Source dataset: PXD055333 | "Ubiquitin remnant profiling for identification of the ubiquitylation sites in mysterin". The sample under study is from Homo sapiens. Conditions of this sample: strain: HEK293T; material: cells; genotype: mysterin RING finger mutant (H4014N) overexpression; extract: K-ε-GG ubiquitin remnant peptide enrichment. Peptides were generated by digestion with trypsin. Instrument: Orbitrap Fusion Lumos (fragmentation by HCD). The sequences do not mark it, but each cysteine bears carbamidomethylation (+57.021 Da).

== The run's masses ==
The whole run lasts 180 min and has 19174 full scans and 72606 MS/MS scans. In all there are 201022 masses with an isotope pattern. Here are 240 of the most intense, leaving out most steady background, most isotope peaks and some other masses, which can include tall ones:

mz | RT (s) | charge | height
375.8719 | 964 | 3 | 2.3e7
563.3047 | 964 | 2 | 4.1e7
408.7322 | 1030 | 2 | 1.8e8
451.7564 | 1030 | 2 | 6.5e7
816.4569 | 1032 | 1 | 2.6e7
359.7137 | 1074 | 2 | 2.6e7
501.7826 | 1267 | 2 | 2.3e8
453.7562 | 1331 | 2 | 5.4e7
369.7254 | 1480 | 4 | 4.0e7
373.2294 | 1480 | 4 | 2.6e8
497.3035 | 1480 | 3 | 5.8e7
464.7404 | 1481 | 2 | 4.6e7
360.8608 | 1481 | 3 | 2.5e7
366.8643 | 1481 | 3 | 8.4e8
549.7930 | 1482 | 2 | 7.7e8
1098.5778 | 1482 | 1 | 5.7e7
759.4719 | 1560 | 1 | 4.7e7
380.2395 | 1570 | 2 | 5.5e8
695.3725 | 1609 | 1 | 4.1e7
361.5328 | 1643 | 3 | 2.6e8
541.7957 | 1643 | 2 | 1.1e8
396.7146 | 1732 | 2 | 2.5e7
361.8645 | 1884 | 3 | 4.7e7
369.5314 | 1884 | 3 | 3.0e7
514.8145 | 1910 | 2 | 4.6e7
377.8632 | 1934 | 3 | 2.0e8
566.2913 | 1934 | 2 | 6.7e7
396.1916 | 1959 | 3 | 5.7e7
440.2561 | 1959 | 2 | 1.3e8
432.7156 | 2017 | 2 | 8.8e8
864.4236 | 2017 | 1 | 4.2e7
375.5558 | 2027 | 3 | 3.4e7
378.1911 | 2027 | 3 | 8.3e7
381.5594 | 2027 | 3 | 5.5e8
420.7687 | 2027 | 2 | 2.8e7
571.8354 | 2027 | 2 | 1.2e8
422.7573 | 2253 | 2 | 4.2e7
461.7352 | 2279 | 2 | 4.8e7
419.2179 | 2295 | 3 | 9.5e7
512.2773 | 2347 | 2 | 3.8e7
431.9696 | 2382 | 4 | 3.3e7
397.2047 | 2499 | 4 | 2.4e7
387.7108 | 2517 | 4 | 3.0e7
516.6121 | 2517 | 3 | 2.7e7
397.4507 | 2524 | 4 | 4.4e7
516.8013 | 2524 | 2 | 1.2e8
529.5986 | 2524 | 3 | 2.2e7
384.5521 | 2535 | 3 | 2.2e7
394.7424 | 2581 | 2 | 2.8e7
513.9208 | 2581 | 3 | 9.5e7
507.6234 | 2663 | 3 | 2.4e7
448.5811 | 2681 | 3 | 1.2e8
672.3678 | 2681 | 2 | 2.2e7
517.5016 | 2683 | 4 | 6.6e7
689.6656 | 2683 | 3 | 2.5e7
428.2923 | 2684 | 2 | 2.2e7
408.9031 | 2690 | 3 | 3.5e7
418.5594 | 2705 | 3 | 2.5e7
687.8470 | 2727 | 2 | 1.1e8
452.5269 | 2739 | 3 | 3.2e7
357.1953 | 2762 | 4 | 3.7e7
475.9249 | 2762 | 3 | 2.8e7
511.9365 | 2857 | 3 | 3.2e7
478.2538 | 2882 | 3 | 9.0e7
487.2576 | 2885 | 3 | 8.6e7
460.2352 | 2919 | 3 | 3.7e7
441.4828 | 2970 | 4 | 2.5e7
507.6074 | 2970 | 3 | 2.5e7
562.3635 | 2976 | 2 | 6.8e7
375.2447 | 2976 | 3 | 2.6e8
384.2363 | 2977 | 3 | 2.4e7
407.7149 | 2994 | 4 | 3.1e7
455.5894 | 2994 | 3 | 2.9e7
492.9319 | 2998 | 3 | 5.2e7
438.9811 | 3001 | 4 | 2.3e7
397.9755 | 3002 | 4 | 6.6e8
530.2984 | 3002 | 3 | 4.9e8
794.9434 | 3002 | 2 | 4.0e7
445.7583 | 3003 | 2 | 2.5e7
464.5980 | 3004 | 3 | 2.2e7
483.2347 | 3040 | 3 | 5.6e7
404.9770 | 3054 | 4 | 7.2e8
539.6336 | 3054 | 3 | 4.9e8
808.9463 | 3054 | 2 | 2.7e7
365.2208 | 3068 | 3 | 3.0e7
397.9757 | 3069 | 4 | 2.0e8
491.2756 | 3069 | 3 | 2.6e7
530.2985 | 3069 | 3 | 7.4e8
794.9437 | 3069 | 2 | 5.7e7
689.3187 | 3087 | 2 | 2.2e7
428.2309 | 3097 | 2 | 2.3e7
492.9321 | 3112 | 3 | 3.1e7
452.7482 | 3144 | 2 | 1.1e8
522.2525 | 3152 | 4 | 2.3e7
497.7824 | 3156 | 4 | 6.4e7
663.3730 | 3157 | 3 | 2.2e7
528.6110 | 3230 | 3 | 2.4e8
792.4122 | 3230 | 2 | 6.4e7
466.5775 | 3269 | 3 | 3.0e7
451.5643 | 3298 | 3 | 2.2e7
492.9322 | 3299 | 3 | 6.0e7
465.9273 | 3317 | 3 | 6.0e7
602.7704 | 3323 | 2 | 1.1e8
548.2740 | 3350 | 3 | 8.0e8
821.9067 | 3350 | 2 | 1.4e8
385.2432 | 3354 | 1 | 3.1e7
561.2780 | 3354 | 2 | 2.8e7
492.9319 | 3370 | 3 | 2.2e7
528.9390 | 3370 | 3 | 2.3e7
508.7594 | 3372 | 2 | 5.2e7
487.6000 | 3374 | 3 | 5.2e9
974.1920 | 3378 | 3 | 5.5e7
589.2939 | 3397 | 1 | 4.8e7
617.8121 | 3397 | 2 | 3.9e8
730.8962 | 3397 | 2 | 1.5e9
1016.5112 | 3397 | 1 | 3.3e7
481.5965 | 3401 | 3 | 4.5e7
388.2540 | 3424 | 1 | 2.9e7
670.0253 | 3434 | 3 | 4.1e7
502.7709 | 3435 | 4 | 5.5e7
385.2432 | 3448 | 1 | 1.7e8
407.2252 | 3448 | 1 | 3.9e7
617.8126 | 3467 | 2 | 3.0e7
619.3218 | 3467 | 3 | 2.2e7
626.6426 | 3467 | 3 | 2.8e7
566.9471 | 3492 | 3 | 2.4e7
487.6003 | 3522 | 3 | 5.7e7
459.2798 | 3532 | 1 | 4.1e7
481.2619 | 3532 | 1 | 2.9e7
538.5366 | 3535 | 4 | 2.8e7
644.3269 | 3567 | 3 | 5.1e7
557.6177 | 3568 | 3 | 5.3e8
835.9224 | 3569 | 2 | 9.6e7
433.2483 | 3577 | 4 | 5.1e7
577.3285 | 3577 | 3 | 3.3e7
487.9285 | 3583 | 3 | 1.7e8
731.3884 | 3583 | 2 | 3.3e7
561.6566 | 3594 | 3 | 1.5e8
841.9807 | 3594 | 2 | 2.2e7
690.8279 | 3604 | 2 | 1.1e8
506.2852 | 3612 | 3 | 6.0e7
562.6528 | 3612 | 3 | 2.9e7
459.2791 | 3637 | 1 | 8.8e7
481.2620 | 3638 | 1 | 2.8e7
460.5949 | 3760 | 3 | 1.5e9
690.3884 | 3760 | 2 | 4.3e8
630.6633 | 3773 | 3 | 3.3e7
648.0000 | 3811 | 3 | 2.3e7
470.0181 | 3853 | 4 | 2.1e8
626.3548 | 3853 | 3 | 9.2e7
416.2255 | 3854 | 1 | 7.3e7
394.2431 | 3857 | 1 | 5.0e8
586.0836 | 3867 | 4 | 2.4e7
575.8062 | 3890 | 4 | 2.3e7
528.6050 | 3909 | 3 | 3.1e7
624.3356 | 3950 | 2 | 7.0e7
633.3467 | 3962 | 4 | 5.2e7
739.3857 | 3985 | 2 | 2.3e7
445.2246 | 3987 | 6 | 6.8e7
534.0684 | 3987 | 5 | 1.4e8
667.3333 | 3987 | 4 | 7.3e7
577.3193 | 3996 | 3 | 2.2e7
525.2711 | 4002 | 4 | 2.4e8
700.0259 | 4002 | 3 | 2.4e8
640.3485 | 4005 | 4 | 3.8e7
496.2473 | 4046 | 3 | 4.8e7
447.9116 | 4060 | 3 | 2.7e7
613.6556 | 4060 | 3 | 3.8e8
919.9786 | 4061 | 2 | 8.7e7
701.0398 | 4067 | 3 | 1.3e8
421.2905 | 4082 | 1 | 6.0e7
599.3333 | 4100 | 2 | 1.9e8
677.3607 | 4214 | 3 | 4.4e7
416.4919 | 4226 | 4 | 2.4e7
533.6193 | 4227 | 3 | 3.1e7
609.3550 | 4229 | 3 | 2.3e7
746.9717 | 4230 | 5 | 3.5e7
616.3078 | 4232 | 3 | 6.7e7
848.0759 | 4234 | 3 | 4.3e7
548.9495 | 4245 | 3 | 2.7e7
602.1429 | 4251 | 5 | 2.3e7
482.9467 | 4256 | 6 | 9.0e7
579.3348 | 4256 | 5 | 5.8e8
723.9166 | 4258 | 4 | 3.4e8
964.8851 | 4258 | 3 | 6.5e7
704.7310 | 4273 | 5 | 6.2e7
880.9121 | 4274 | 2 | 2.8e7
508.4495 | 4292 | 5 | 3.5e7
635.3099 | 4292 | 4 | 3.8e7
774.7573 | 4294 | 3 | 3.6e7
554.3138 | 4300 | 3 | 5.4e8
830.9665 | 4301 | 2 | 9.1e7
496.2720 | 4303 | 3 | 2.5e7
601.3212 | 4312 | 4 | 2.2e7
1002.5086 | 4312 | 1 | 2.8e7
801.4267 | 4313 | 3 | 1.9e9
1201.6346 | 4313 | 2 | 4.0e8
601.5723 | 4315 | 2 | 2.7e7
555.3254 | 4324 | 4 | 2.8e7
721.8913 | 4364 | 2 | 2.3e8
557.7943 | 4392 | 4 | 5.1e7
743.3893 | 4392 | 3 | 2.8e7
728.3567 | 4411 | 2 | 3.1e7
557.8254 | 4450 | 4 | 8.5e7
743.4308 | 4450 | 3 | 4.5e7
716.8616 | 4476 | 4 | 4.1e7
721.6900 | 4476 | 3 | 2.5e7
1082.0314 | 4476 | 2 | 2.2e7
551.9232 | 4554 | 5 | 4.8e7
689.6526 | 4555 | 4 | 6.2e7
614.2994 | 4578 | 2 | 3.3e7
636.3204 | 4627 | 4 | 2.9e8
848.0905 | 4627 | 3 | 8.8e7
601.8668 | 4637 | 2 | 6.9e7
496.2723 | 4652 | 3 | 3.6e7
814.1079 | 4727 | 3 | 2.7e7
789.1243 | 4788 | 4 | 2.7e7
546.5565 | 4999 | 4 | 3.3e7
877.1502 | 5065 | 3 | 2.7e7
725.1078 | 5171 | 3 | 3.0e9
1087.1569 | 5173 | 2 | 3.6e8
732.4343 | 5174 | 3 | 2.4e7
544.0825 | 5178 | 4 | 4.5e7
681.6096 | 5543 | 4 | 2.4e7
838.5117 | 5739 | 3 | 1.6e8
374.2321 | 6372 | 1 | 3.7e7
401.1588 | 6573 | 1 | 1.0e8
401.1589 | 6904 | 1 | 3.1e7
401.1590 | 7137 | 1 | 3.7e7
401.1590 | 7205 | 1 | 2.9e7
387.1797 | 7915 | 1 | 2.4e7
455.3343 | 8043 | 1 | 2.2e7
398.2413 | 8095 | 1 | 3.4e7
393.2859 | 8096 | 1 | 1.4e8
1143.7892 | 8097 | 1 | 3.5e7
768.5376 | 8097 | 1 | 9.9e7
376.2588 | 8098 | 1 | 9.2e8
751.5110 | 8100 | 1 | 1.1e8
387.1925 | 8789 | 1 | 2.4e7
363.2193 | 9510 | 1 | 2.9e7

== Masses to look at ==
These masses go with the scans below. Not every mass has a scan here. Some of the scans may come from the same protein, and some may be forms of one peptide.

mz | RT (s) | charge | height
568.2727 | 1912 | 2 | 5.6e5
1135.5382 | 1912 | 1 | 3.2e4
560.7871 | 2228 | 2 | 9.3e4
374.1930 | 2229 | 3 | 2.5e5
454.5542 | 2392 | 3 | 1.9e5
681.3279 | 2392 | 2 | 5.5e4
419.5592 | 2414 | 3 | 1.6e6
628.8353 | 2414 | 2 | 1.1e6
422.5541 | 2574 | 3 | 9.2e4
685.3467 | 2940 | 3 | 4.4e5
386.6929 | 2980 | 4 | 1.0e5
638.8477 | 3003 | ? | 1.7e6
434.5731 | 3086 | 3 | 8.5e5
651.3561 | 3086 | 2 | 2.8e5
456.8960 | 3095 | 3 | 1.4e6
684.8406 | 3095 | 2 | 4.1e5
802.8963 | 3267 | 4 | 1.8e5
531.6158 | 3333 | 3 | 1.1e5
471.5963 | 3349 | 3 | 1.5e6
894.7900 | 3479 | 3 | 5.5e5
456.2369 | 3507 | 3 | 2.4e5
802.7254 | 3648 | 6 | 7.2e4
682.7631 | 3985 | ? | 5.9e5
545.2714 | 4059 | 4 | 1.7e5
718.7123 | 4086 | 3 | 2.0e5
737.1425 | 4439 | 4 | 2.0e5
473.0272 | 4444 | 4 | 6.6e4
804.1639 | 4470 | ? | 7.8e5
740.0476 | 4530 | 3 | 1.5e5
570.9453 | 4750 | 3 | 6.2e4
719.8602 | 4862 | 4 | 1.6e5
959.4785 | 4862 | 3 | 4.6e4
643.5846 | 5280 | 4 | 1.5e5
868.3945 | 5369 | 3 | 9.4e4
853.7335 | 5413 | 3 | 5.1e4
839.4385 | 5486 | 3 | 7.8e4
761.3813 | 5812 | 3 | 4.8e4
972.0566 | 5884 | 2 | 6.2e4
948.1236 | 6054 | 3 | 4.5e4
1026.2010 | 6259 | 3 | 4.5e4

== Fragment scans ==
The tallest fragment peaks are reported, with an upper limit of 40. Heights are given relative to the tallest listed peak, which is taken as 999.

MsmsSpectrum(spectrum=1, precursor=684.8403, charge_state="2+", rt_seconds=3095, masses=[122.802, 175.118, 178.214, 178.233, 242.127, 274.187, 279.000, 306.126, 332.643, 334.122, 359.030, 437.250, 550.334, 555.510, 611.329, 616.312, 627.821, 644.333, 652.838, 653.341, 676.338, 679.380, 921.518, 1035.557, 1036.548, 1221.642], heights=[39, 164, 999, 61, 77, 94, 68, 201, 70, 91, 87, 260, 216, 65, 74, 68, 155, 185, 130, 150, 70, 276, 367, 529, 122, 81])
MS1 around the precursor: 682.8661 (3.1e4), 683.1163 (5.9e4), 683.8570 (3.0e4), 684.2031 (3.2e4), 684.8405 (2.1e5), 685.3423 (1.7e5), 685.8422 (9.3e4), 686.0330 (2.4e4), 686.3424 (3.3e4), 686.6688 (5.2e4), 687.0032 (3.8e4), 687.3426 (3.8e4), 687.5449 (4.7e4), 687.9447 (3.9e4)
Peaks accounted for: y1 175.118, y2 274.187, y3 437.250, y4 550.334, y5 679.380, y6 921.518, y7 1035.557, y8 1221.642, y8²⁺ 611.329, b2 334.122, a2 306.126, parent-CH4SO²⁺ 652.838, parent-CH4SO²⁺+i 653.341
Potential peptides: {"M[Oxidation]WNK[GG]ELYVR": "99%"}
Source protein: Ubiquitin carboxyl-terminal hydrolase 24 (USP24, Q9UPU5)

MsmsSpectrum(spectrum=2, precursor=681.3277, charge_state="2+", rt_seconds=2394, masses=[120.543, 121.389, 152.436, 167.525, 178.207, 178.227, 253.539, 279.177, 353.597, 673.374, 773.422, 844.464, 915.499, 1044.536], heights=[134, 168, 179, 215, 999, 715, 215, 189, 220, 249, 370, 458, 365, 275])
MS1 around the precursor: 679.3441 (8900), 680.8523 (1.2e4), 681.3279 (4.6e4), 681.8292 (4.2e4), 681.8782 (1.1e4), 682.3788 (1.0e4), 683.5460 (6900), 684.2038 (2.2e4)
Peaks accounted for: y5 773.422, y6 844.464, y7 915.499, y8 1044.536
Potential peptides: {"EGMEAAVEK[GG]QR": "90%"}
Source protein: 5'-3' exoribonuclease 2 (XRN2, Q9H0D6)

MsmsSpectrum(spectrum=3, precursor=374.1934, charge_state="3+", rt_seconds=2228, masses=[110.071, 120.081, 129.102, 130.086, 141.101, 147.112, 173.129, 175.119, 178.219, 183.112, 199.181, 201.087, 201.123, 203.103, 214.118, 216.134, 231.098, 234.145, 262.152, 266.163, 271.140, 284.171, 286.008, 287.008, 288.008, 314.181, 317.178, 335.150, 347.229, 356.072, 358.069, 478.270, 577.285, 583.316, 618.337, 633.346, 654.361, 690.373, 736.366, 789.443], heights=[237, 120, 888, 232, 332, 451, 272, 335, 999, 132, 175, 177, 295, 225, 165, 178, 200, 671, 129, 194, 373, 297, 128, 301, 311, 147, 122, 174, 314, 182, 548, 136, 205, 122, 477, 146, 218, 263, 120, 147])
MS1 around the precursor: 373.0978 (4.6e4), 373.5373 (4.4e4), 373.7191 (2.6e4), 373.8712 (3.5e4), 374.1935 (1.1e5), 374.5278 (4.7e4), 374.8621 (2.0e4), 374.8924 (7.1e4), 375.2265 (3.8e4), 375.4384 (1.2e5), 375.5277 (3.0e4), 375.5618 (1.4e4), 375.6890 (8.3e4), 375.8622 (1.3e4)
Peaks accounted for: y1 147.112, y2 234.145, y3 347.229, y4 478.270, b2 314.181, y1-H2O 129.102, y1-NH3 130.086, y2-H2O 216.134
Potential peptides: {"AK[GG]AEEMLSK": "99%"}
Source protein: Growth factor receptor-bound protein 2 (GRB2, P62993)

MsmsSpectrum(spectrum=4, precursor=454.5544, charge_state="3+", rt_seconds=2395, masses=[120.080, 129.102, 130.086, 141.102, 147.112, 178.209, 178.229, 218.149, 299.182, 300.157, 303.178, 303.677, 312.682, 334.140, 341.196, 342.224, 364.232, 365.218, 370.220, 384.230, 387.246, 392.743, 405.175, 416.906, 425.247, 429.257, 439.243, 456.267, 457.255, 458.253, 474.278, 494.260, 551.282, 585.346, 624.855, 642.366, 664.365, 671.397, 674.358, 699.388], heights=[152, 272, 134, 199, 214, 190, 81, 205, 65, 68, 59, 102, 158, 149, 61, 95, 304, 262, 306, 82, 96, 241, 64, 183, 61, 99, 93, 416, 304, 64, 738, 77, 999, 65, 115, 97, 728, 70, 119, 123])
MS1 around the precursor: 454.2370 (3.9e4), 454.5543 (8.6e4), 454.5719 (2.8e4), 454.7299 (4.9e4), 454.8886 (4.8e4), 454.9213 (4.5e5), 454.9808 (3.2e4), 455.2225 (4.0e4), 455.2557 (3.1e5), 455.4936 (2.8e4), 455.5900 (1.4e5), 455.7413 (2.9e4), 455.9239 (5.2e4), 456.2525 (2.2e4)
Peaks accounted for: y2 303.178, y4 674.358, y7²⁺ 458.253
Potential peptides: {"EGMEAAVEK[GG]QR": "90%"}
Source protein: 5'-3' exoribonuclease 2 (XRN2, Q9H0D6)

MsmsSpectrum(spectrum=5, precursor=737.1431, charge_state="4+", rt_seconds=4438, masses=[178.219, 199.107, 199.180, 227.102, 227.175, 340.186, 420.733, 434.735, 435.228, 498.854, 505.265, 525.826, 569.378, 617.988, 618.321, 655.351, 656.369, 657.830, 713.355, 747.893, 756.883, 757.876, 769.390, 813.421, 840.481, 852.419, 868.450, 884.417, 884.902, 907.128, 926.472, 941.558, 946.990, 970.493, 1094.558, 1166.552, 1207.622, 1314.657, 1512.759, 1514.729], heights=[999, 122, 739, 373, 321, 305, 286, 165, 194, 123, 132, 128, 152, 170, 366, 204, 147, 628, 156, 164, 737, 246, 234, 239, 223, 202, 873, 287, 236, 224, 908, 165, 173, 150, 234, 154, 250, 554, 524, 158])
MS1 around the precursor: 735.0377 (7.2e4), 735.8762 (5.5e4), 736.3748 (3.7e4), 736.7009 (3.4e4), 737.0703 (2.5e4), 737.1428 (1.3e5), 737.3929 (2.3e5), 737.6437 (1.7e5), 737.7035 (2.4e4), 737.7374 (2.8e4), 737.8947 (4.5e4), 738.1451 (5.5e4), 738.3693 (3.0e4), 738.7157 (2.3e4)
Peaks accounted for: y11 1314.657, y11²⁺ 657.830, y13 1512.759, y13²⁺ 756.883, y14²⁺ 813.421, y16²⁺ 926.472, y16³⁺ 617.988, y23³⁺ 907.128, b2 227.175, a2 199.180, internal PT 199.107, internal PE 227.102, internal PEL 340.186, internal PDSK[GG]IN 769.390, y16³⁺+i 618.321
Potential peptides: {"IIPDSK[GG]INVPELPTPDEDNKLEVQK": "60%"}
Source protein: Centromere/kinetochore protein zw10 homolog (ZW10, O43264), if the peptide is right

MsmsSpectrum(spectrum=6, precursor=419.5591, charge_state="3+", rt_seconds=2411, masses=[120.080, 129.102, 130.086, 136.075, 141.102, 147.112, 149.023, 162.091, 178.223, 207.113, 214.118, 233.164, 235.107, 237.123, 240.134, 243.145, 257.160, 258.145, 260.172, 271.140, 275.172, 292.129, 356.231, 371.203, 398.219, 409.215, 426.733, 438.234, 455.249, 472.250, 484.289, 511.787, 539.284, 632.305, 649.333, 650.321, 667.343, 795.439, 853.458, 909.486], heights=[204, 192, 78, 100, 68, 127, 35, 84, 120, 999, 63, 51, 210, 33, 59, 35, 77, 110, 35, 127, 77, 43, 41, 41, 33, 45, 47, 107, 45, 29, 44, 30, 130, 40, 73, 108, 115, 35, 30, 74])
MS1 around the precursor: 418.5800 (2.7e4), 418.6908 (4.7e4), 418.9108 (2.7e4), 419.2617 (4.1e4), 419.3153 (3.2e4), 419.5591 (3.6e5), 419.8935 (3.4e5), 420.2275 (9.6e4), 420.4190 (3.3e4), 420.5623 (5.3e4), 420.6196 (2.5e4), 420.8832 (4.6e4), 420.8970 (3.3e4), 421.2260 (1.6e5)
Peaks accounted for: y1 147.112, y2 275.172, y3 438.234, y4 539.284, y5 667.343, y6 909.486, y6²⁺ 455.249, y7²⁺ 511.787, b2 235.107, y1-H2O 129.102, y1-NH3 130.086, y2-H2O 257.160, y2-NH3 258.145, y5-H2O 649.333, y5-NH3 650.321, a2 207.113, internal YQ 292.129, internal IK[GG] 356.231, internal K[GG]Q 371.203, internal K[GG]QT 472.250, internal IK[GG]Q 484.289, imm. F 120.080, imm. Y 136.075
Potential peptides: {"SFIK[GG]QTYQK": "99%"}
Source protein: Ubiquitin carboxyl-terminal hydrolase 24 (USP24, Q9UPU5)

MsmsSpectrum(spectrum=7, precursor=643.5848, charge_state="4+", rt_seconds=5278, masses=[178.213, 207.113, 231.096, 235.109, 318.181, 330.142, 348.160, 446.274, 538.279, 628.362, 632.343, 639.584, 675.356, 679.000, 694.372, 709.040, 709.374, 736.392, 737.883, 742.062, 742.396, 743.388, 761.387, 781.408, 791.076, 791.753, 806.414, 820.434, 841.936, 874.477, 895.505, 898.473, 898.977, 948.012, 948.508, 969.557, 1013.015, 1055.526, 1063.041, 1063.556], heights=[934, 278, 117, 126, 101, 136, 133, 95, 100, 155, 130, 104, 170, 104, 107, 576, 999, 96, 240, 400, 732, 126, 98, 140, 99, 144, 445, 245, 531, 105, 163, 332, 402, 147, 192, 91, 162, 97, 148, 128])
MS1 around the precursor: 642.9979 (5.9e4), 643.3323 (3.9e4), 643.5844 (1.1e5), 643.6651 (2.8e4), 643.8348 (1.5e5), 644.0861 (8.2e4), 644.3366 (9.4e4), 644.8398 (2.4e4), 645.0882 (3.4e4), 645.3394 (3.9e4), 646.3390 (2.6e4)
Peaks accounted for: y4 446.274, y11²⁺ 694.372, y12²⁺ 737.883, y13²⁺ 806.414, y14²⁺ 841.936, y15²⁺ 898.473, y16²⁺ 948.012, y16³⁺ 632.343, y17³⁺ 675.356, y18²⁺ 1063.041, y18³⁺ 709.040, y19³⁺ 742.062, y20³⁺ 791.076, b3 348.160, b15²⁺ 820.434, b3-H2O 330.142, internal SF-CO 207.113, internal TE 231.096, internal SF 235.109, y18³⁺+i 709.374, y19³⁺+i 742.396, y15²⁺+i 898.977, y16²⁺+i 948.508
Potential peptides: {"[Acetyl]-ASFVTEVLAHSGRLEK[GG]EDLGTR": "99%"}
Source protein: Centromere/kinetochore protein zw10 homolog (ZW10, O43264)

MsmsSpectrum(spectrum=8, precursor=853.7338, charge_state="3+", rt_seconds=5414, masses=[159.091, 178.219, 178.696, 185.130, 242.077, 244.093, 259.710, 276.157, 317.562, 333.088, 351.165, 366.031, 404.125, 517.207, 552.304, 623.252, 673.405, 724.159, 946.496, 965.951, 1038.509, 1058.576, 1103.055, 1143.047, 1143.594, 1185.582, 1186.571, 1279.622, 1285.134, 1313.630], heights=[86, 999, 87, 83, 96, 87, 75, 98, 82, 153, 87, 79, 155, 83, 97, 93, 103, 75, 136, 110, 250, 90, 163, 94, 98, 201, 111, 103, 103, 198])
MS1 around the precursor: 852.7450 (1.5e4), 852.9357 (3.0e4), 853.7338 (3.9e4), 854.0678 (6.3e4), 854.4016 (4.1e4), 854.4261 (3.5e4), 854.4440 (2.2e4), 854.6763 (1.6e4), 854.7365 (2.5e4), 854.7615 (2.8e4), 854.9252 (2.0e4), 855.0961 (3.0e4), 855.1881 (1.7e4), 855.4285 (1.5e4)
Peaks accounted for: y2 276.157, y4 552.304, y9 1038.509, y10 1185.582, y11 1313.630, b3 333.088, b4 404.125, b5 517.207
Potential peptides: {"DCGAILENMK[GG]QFSEAAQLYEK": "90%"}
Source protein: WD repeat-containing protein 19 (WDR19, Q8NEZ3)

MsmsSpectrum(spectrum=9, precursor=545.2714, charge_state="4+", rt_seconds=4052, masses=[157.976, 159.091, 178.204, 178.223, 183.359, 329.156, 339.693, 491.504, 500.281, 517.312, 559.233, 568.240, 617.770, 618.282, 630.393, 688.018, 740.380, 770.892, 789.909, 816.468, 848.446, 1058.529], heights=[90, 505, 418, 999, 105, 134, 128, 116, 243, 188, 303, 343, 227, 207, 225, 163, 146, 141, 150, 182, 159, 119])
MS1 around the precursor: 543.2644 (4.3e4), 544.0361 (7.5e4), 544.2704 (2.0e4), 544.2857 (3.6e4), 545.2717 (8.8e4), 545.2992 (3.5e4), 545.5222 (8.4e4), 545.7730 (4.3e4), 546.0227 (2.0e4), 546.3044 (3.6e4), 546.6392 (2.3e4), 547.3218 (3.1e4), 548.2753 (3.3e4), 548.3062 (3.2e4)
Peaks accounted for: y3 517.312, y4 630.393, y5 816.468, b9²⁺ 568.240, b10²⁺ 617.770, y3-NH3 500.281, b9-H2O²⁺ 559.233, imm. W 159.091
Potential peptides: {"ENSHHWSWAVQWLQK[GG]K": "85%"}
Source protein: Ubiquitin carboxyl-terminal hydrolase 24 (USP24, Q9UPU5)

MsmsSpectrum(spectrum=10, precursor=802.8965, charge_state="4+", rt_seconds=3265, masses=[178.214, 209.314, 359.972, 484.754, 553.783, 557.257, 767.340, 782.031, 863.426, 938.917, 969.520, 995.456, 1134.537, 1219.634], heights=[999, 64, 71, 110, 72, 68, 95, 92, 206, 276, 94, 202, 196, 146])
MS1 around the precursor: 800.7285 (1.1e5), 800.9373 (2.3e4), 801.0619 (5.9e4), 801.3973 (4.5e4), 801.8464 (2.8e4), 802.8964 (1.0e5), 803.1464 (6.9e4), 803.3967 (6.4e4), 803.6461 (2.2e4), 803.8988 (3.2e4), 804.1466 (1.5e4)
Peaks accounted for: y9 1134.537, y12²⁺ 767.340, y15²⁺ 938.917, y16²⁺ 995.456, b13 1219.634
Potential peptides: {"IILNSHSPAGSAAISQQDFHPK[GG]CSTANSR": "60%"}
Source protein: Ubiquitin carboxyl-terminal hydrolase 24 (USP24, Q9UPU5), if the peptide is right

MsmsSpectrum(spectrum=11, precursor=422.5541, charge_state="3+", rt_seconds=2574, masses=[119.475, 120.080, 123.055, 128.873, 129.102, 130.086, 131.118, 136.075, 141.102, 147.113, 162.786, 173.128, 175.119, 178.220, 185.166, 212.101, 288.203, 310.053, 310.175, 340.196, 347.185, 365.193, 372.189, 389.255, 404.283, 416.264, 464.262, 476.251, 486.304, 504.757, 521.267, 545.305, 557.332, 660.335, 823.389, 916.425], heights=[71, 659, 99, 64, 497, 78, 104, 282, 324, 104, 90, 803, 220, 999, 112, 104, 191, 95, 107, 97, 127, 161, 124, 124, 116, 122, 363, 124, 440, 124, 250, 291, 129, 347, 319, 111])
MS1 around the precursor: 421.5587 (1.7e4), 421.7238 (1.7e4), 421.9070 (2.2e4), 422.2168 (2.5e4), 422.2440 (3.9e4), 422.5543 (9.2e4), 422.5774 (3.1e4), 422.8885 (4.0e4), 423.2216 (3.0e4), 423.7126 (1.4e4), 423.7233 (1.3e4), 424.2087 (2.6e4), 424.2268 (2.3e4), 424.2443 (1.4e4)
Peaks accounted for: y1 175.119, y2 288.203, y3 416.264, y4 545.305, y5 660.335, y6 823.389, a2 173.128, imm. Y 136.075
Potential peptides: {"SIK[GG]YDEQIR": "99%"}
Source protein: Ubiquitin carboxyl-terminal hydrolase 24 (USP24, Q9UPU5)

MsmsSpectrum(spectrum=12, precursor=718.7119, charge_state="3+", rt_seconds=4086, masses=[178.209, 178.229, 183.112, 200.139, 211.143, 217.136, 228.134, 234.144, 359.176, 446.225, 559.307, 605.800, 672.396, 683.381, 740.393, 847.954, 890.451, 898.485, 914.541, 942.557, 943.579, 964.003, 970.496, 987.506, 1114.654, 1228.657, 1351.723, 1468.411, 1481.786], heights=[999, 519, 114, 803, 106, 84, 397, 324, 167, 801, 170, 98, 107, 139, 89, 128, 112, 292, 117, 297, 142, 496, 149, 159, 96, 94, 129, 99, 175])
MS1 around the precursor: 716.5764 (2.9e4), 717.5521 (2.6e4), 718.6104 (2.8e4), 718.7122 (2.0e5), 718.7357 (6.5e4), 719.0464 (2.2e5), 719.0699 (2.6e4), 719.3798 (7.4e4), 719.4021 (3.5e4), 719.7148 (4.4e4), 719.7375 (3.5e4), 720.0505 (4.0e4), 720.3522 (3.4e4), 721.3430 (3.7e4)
Peaks accounted for: y2 234.144, y4 446.225, y5 559.307, y6 672.396, y7 914.541, y9 1114.654, y11²⁺ 683.381, y14²⁺ 847.954, y15²⁺ 898.485, y16²⁺ 964.003, b2 228.134, b3 359.176, a2 200.139, internal IP 211.143
Potential peptides: {"NLMTSEIHNTVK[GG]IIPDSK": "99%"}
Source protein: Centromere/kinetochore protein zw10 homolog (ZW10, O43264)

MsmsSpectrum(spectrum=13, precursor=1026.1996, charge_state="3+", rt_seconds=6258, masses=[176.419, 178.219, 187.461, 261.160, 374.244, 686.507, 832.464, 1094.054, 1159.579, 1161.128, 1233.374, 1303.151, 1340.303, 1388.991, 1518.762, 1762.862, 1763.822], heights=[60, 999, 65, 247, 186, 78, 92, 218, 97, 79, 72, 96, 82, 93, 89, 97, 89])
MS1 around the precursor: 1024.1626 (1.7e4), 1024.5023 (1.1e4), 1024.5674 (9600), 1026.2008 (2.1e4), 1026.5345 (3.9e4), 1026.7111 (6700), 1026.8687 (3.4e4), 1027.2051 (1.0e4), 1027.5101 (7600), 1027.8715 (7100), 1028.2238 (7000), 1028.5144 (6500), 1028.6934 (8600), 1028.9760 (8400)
Peaks accounted for: y8 832.464, y13 1518.762, y15 1762.862, y19²⁺ 1094.054, y20²⁺ 1159.579, b2 261.160, b3 374.244
Potential peptides: {"FLLVGQTMPTLLDEDLTK[GG]DGIEALSSR": "90%"}
Source protein: Ubiquitin carboxyl-terminal hydrolase 24 (USP24, Q9UPU5)

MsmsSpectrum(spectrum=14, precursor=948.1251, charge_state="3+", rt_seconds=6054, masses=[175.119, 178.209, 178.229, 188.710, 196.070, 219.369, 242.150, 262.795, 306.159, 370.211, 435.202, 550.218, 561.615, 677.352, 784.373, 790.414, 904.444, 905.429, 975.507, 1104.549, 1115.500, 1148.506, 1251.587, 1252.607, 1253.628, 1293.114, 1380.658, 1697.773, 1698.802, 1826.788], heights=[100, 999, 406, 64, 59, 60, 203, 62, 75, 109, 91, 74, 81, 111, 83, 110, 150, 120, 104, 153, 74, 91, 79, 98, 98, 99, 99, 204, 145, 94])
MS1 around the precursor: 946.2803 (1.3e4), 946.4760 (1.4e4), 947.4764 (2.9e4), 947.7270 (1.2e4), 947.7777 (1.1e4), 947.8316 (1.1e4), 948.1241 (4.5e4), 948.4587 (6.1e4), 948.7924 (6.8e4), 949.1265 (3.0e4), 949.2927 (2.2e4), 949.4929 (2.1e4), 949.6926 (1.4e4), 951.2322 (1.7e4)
Peaks accounted for: y1 175.119, y2 306.159, y3 435.202, y5 790.414, y7 975.507, y8 1104.549, y10 1380.658, y13 1697.773, b2 242.150, b3 370.211, b7 904.444, internal QYEE 550.218
Potential peptides: {"LQQYEEIIQSTEEFENALK[GG]EMR": "99%"}
Source protein: Centromere/kinetochore protein zw10 homolog (ZW10, O43264)

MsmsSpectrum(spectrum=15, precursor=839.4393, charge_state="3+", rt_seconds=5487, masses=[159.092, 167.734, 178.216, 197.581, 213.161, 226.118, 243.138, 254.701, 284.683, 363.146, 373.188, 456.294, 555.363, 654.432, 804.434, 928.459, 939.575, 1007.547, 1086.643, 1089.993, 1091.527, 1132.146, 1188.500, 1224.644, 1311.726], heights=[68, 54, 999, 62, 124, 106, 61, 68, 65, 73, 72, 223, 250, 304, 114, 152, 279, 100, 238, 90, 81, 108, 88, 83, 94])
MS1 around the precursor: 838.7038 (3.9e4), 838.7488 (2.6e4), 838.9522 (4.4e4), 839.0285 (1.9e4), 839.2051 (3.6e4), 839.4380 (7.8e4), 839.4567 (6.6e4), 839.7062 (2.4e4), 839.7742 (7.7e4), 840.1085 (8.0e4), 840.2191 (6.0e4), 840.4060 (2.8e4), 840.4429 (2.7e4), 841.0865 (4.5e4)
Peaks accounted for: y4 456.294, y5 555.363, y6 654.432, y8 939.575, y9 1086.643, b9 1091.527, internal PQF 373.188, imm. W 159.092
Potential peptides: {"DGFK[GG]SSQLNNPQFVWVVPALR": "90%"}
Source protein: Ubiquitin carboxyl-terminal hydrolase 24 (USP24, Q9UPU5)

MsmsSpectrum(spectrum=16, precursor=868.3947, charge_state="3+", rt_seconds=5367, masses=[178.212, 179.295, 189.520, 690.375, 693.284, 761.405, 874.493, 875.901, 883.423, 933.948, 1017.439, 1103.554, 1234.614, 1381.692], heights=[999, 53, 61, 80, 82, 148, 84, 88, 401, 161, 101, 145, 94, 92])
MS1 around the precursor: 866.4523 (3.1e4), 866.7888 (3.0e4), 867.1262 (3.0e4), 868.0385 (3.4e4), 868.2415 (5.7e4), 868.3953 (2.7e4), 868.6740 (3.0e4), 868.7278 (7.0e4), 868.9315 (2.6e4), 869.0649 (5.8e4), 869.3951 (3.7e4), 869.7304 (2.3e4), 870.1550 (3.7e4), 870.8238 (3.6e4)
Peaks accounted for: y4 690.375, y5 761.405, y6 874.493, y8 1103.554, y9 1234.614, y10 1381.692, y14²⁺ 883.423, y15²⁺ 933.948
Potential peptides: {"FDSNCITPGTEFMDNLAK[GG]CLR": "90%"}
Source protein: 5'-3' exoribonuclease 2 (XRN2, Q9H0D6)

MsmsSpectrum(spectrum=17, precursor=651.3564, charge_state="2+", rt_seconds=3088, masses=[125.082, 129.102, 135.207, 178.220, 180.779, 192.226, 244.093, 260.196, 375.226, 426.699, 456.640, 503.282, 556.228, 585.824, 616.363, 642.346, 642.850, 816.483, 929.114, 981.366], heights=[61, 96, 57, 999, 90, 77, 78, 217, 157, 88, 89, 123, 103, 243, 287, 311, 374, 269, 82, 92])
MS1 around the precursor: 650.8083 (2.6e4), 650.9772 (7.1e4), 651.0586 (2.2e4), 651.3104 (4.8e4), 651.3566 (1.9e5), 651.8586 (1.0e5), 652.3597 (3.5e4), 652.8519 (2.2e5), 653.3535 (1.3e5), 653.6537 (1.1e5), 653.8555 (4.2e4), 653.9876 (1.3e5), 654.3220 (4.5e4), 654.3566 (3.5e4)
Peaks accounted for: y2 260.196, y3 375.226, y4 503.282, y5 616.363, y7 816.483, b2 244.093, y1-H2O 129.102, b4-NH3 556.228, parent-H2O²⁺ 642.346, parent-NH3²⁺ 642.850
Potential peptides: {"QDK[GG]SIIQDLK": "99%"}
Source protein: Ubiquitin carboxyl-terminal hydrolase 24 (USP24, Q9UPU5)

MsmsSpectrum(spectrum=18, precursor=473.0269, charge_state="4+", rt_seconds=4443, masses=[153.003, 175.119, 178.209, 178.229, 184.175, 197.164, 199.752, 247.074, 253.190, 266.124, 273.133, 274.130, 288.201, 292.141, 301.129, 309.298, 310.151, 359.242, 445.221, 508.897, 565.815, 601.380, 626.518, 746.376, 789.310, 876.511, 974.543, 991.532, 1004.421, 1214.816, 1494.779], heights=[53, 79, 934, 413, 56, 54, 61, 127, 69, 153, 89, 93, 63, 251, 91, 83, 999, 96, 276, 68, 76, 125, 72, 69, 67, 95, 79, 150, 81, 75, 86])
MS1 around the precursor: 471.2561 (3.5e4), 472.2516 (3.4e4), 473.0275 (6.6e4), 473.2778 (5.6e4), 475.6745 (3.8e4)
Peaks accounted for: y1 175.119, y2 288.201, y3 359.242, y4 601.380, y6 876.511, y7 991.532
Potential peptides: {"EKLVLTTLDFQK[GG]ALR": "90%"}
Source protein: Peroxisomal ATPase PEX1 (PEX1, O43933)

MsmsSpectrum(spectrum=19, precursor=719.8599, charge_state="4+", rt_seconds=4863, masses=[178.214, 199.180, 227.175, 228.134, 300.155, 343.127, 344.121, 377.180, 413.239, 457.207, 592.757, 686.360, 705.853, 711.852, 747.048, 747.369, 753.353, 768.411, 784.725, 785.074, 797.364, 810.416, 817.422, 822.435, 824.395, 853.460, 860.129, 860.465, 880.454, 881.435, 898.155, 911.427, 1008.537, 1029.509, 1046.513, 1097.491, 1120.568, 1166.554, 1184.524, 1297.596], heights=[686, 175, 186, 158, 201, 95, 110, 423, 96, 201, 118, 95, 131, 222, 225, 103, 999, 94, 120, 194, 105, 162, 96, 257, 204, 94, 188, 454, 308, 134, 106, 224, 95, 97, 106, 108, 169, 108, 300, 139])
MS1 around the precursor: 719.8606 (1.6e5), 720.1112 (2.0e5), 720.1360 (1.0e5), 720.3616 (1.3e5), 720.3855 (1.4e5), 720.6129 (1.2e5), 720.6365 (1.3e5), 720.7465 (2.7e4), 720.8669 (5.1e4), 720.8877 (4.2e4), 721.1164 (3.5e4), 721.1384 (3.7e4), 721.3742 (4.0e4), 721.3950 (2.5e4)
Peaks accounted for: y7 753.353, y7²⁺ 377.180, y8 824.395, y9 911.427, y11 1097.491, y12 1184.524, y12²⁺ 592.757, y13 1297.596, y14²⁺ 705.853, b2 228.134, b4 457.207, b7 797.364, y17-H2O²⁺ 853.460, internal NND 344.121
Potential peptides: {"LNNDPGWK[GG]NLTVILSDASAPGEGEHK": "90%"}
Source protein: 5'-3' exoribonuclease 2 (XRN2, Q9H0D6)

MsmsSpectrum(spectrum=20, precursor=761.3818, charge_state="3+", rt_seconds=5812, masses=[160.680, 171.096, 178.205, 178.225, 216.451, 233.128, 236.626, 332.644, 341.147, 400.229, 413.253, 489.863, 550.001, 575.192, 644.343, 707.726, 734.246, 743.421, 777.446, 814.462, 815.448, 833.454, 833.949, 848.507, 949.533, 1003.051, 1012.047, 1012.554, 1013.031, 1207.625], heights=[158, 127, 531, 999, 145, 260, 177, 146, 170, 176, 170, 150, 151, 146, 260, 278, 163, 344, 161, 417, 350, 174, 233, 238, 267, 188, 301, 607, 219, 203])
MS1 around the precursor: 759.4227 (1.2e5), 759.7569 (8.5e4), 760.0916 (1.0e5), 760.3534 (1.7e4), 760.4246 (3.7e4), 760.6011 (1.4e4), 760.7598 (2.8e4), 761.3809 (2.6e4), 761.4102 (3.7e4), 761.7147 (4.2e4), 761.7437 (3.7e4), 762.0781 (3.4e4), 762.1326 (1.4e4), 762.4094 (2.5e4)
Peaks accounted for: y4 400.229, y6 644.343, y7 743.421, y8 814.462, b3 341.147
Potential peptides: {"DPQFAEDYIFK[GG]AVMLPGAR": "90%"}
Source protein: 5'-3' exoribonuclease 2 (XRN2, Q9H0D6)

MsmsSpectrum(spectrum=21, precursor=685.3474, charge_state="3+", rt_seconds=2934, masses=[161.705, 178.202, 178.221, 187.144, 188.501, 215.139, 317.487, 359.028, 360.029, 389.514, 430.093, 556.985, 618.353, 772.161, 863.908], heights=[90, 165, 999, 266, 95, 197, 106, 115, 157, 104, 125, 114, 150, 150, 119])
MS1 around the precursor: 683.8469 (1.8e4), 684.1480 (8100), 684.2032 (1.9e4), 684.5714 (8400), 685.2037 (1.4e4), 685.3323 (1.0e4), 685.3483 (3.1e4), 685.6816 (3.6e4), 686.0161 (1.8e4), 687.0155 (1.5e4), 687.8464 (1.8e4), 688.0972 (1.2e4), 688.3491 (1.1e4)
Peaks accounted for: y6 618.353, y16²⁺ 863.908, b2 215.139, a2 187.144
Potential peptides: {"TLLSESSSQSSK[GG]SPSLSSK": "60%"}
Source protein: Ubiquitin carboxyl-terminal hydrolase 24 (USP24, Q9UPU5), if the peptide is right

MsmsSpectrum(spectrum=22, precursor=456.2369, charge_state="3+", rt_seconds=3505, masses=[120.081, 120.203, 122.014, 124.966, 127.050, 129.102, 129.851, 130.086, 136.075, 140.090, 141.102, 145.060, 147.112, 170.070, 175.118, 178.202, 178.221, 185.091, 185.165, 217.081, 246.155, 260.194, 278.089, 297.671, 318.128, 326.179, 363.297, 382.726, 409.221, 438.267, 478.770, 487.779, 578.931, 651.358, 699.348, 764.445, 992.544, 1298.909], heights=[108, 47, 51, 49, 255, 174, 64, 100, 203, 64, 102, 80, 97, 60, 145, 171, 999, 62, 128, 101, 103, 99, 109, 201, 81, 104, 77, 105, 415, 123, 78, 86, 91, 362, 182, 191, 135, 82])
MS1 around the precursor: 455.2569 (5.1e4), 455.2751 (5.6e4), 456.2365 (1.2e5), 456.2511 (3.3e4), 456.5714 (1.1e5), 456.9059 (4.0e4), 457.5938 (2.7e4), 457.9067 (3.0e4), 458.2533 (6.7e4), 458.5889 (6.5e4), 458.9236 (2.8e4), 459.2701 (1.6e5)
Peaks accounted for: y1 175.118, y2 246.155, y3 409.221, y4 651.358, y4²⁺ 326.179, y5 764.445, y5²⁺ 382.726, y7 992.544, y7-H2O²⁺ 487.779, a2 145.060, internal DTT 318.128, imm. Y 136.075
Potential peptides: {"GDTTDLLK[GG]YAR": "99%"}
Source protein: Centromere/kinetochore protein zw10 homolog (ZW10, O43264)

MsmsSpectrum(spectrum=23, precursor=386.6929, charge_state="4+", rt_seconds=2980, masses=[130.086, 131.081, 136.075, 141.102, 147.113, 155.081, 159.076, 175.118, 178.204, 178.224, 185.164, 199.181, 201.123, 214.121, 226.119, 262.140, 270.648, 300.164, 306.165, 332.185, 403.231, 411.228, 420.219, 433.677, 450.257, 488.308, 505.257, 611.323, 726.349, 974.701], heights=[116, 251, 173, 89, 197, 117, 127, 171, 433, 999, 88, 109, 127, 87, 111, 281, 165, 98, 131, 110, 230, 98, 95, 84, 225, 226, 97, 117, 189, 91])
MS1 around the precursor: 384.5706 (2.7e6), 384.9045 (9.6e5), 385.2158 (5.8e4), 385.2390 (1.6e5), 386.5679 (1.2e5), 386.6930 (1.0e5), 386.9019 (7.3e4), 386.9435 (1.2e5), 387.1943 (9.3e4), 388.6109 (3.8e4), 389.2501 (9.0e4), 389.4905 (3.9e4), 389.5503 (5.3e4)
Peaks accounted for: y1 175.118, y3 403.231, y4²⁺ 270.648, y5 611.323, y5²⁺ 306.165, y6 726.349, y7²⁺ 420.219
Potential peptides: {"EAFDK[GG]LDAHVER": "99%"}
Source protein: Peroxisomal ATPase PEX1 (PEX1, O43933)

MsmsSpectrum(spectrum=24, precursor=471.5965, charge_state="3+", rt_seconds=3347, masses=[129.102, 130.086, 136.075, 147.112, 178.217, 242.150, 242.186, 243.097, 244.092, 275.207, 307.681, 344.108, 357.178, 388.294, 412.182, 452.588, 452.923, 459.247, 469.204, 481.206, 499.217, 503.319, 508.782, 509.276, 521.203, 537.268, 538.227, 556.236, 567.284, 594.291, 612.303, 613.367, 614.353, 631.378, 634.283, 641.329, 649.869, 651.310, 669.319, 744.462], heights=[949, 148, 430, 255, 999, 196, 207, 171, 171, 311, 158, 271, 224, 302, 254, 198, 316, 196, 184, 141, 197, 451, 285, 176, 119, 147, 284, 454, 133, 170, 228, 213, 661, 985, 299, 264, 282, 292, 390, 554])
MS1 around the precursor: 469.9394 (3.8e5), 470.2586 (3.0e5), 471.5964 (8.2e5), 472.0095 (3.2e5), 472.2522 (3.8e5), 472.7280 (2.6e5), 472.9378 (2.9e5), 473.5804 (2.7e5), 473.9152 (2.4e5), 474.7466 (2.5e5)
Peaks accounted for: y1 147.112, y2 275.207, y3 388.294, y4 503.319, y5 631.378, y6 744.462, b3 469.204, b4 556.236, b5 669.319, y1-H2O 129.102, y1-NH3 130.086, y5-H2O 613.367, y5-NH3 614.353, y5-NH3²⁺ 307.681, b4-H2O 538.227, b5-H2O 651.310, a5 641.329, internal IQ 242.150, internal LK 242.186, internal QD 244.092, internal IQD 357.178
Potential peptides: {"[Gln->pyro-Glu]-QDK[GG]SIIQDLKK": "99%"}
Source protein: Ubiquitin carboxyl-terminal hydrolase 24 (USP24, Q9UPU5)

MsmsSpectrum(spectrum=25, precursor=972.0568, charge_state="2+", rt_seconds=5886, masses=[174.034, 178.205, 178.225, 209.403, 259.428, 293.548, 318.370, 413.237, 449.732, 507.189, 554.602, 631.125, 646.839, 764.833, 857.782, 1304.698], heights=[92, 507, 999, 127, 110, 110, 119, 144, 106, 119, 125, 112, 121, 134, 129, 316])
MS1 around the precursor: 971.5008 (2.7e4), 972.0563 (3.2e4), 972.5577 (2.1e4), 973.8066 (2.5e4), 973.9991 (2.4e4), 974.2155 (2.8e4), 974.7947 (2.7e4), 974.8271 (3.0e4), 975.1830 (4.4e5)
Peaks accounted for: y11 1304.698, b4 413.237
Potential peptides: {"GIIELLGSK[GG]LSLDELTK": "35%", "GIIELLGSKLSLDELTK[GG]": "25%"}
Source protein: Ubiquitin carboxyl-terminal hydrolase 24 (USP24, Q9UPU5), if the peptide is right

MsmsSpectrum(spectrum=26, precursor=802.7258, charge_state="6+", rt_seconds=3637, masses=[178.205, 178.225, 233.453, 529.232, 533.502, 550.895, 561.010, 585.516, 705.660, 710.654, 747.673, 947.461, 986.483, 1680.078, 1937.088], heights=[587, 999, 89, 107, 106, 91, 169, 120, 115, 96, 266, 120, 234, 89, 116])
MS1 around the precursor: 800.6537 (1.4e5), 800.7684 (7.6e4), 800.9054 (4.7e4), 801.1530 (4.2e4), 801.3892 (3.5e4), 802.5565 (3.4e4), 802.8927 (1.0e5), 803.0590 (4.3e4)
Peaks accounted for: no assignments
Potential peptides: no peptide assigned

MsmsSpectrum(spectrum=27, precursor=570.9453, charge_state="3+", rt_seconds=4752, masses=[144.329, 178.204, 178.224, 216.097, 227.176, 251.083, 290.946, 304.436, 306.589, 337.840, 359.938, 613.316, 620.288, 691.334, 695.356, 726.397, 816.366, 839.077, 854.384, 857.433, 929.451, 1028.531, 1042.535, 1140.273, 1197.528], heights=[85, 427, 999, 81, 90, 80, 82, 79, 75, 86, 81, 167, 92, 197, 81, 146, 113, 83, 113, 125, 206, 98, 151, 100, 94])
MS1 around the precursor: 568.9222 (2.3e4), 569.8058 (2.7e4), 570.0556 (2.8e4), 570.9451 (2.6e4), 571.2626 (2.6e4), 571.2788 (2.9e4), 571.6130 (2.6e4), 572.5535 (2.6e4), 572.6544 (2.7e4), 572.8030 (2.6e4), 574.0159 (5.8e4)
Peaks accounted for: y4 613.316, y5 726.397, y6 857.433, b4 620.288, b5 691.334, b6 854.384
Potential peptides: {"RYWNAYMLFYQR": "90%"}
Source protein: Ubiquitin carboxyl-terminal hydrolase 24 (USP24, Q9UPU5)

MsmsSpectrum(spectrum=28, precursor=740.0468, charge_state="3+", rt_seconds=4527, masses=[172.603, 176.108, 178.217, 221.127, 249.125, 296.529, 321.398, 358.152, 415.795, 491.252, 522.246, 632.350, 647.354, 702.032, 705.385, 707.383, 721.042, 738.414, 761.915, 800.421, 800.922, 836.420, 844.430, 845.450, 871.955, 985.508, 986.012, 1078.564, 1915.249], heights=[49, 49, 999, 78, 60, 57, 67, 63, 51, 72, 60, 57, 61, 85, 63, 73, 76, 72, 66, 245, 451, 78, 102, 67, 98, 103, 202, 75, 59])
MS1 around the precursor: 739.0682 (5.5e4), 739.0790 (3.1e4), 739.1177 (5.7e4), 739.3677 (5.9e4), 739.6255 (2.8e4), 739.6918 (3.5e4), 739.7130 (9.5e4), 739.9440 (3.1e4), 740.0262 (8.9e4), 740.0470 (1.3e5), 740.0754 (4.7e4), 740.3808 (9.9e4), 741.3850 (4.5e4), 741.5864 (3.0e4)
Peaks accounted for: y7 707.383, y8 836.420, y9 1078.564, y17²⁺ 985.508, b2 249.125, a2 221.127, y17²⁺+i 986.012
Potential peptides: {"FTDLDLQHVAK[GG]ETGGFVAR": "60%"}
Source protein: Peroxisomal ATPase PEX1 (PEX1, O43933), if the peptide is right

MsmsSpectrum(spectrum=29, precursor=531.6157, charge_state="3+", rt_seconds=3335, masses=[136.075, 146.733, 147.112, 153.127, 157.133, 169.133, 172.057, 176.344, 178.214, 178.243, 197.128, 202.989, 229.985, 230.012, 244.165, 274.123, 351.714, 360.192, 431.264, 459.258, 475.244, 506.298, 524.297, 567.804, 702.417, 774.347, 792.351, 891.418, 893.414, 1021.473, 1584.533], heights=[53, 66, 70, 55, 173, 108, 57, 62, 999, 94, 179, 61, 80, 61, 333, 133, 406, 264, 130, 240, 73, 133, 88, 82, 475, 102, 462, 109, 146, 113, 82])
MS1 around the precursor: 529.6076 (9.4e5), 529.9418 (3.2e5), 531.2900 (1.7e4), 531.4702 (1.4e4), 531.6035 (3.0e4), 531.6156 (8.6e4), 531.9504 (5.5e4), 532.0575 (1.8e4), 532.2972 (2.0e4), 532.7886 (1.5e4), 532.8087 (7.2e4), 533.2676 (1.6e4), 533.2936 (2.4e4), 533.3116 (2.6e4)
Peaks accounted for: y1 147.112, y2 244.165, y4 506.298, y6 702.417, y6²⁺ 351.714, b5 792.351, b6 891.418, b5-H2O 774.347, internal PVY 360.192, internal VPVY 459.258, imm. Y 136.075
Potential peptides: {"K[GG]YQEEVPVYVPK": "90%"}
Source protein: Centromere/kinetochore protein zw10 homolog (ZW10, O43264)

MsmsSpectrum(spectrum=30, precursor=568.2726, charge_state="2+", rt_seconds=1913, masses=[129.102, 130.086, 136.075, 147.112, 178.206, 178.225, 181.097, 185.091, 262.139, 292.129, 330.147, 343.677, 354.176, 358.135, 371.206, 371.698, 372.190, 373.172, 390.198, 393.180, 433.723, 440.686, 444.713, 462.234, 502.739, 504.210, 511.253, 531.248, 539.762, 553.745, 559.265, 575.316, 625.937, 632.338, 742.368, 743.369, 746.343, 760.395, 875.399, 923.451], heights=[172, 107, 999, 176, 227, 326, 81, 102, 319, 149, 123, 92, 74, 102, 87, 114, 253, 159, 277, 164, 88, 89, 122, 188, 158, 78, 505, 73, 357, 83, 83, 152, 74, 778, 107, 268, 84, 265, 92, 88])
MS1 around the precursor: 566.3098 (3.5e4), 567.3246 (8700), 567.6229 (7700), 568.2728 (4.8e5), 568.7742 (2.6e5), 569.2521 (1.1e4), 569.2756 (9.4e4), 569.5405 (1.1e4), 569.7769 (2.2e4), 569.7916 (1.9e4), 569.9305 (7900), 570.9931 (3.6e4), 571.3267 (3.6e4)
Peaks accounted for: y1 147.112, y2 262.139, y3 390.198, y4 632.338, y5 760.395, y6 923.451, y6²⁺ 462.234, b4 504.210, b5 746.343, y1-H2O 129.102, y1-NH3 130.086, y3-H2O 372.190, y3-NH3 373.172, y5-NH3 743.369, y5-H2O²⁺ 371.698, b3-H2O 358.135, a2 185.091, parent-H2O²⁺ 559.265, internal YQ 292.129, internal QK[GG] 371.206, imm. Y 136.075
Potential peptides: {"[Gln->pyro-Glu]-QTYQK[GG]QDK": "99%"}
Source protein: Ubiquitin carboxyl-terminal hydrolase 24 (USP24, Q9UPU5)

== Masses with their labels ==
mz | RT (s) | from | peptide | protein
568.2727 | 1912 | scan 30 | [Gln->pyro-Glu]-QTYQK[GG]QDK | USP24
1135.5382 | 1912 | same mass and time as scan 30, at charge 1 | [Gln->pyro-Glu]-QTYQK[GG]QDK | USP24
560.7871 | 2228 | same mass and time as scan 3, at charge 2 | AK[GG]AEEMLSK | GRB2
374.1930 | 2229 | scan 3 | AK[GG]AEEMLSK | GRB2
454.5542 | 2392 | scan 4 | EGMEAAVEK[GG]QR | XRN2
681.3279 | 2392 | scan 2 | EGMEAAVEK[GG]QR | XRN2
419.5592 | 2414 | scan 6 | SFIK[GG]QTYQK | USP24
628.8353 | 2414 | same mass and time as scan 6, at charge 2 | SFIK[GG]QTYQK | USP24
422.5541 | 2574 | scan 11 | SIK[GG]YDEQIR | USP24
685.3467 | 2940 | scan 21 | TLLSESSSQSSK[GG]SPSLSSK (uncertain) | USP24, if the peptide is right
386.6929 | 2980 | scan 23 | EAFDK[GG]LDAHVER | PEX1
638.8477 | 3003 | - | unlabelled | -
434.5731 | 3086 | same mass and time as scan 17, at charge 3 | QDK[GG]SIIQDLK | USP24
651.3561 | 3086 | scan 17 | QDK[GG]SIIQDLK | USP24
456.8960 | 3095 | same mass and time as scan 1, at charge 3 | M[Oxidation]WNK[GG]ELYVR | USP24
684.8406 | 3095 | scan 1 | M[Oxidation]WNK[GG]ELYVR | USP24
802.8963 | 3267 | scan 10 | IILNSHSPAGSAAISQQDFHPK[GG]CSTANSR (uncertain) | USP24, if the peptide is right
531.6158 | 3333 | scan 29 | K[GG]YQEEVPVYVPK | ZW10
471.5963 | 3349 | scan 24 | [Gln->pyro-Glu]-QDK[GG]SIIQDLKK | USP24
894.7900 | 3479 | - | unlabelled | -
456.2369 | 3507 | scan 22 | GDTTDLLK[GG]YAR | ZW10
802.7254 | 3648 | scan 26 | unlabelled | -
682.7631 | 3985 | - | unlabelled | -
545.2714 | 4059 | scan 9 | ENSHHWSWAVQWLQK[GG]K | USP24
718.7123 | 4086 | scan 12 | NLMTSEIHNTVK[GG]IIPDSK | ZW10
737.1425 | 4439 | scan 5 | IIPDSK[GG]INVPELPTPDEDNKLEVQK (uncertain) | ZW10, if the peptide is right
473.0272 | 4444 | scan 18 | EKLVLTTLDFQK[GG]ALR | PEX1
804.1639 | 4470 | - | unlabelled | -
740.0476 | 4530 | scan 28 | FTDLDLQHVAK[GG]ETGGFVAR (uncertain) | PEX1, if the peptide is right
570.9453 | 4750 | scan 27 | RYWNAYMLFYQR | USP24
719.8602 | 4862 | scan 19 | LNNDPGWK[GG]NLTVILSDASAPGEGEHK | XRN2
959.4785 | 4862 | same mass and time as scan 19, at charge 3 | LNNDPGWK[GG]NLTVILSDASAPGEGEHK | XRN2
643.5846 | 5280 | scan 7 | [Acetyl]-ASFVTEVLAHSGRLEK[GG]EDLGTR | ZW10
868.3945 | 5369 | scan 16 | FDSNCITPGTEFMDNLAK[GG]CLR | XRN2
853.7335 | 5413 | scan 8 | DCGAILENMK[GG]QFSEAAQLYEK | WDR19
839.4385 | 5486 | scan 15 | DGFK[GG]SSQLNNPQFVWVVPALR | USP24
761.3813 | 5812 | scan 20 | DPQFAEDYIFK[GG]AVMLPGAR | XRN2
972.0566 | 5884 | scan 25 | GIIELLGSK[GG]LSLDELTK (only a guess) | USP24, if the peptide is right
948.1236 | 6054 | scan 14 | LQQYEEIIQSTEEFENALK[GG]EMR | ZW10
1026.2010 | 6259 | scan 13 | FLLVGQTMPTLLDEDLTK[GG]DGIEALSSR | USP24

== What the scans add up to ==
- Scans 1, 6, 9, 11, 13, 15, 17, 24, 27 and 30: 10 peptides of Ubiquitin carboxyl-terminal hydrolase 24 (USP24, Q9UPU5). These scans cover residues 617-637, 645-664, 1245-1271, 1761-1769, 1897-1905, 2030-2041 and 2519-2534 of its 2620 residues. Scans 10, 21 and 25 may belong here too.
- Scans 2, 4, 16, 19 and 20: 4 peptides of 5'-3' exoribonuclease 2 (XRN2, Q9H0D6). These scans cover residues 124-134, 155-175, 182-207 and 757-775 of its 950 residues.
- Scans 7, 12, 14, 22 and 29: 5 peptides of Centromere/kinetochore protein zw10 homolog (ZW10, O43264). These scans cover residues 2-23, 358-379, 383-393, 413-430 and 708-719 of its 779 residues. Scan 5 may belong here too.
- Scans 18 and 23: 2 peptides of Peroxisomal ATPase PEX1 (PEX1, O43933). These scans cover residues 615-626 and 805-819 of its 1283 residues. Scan 28 may belong here too.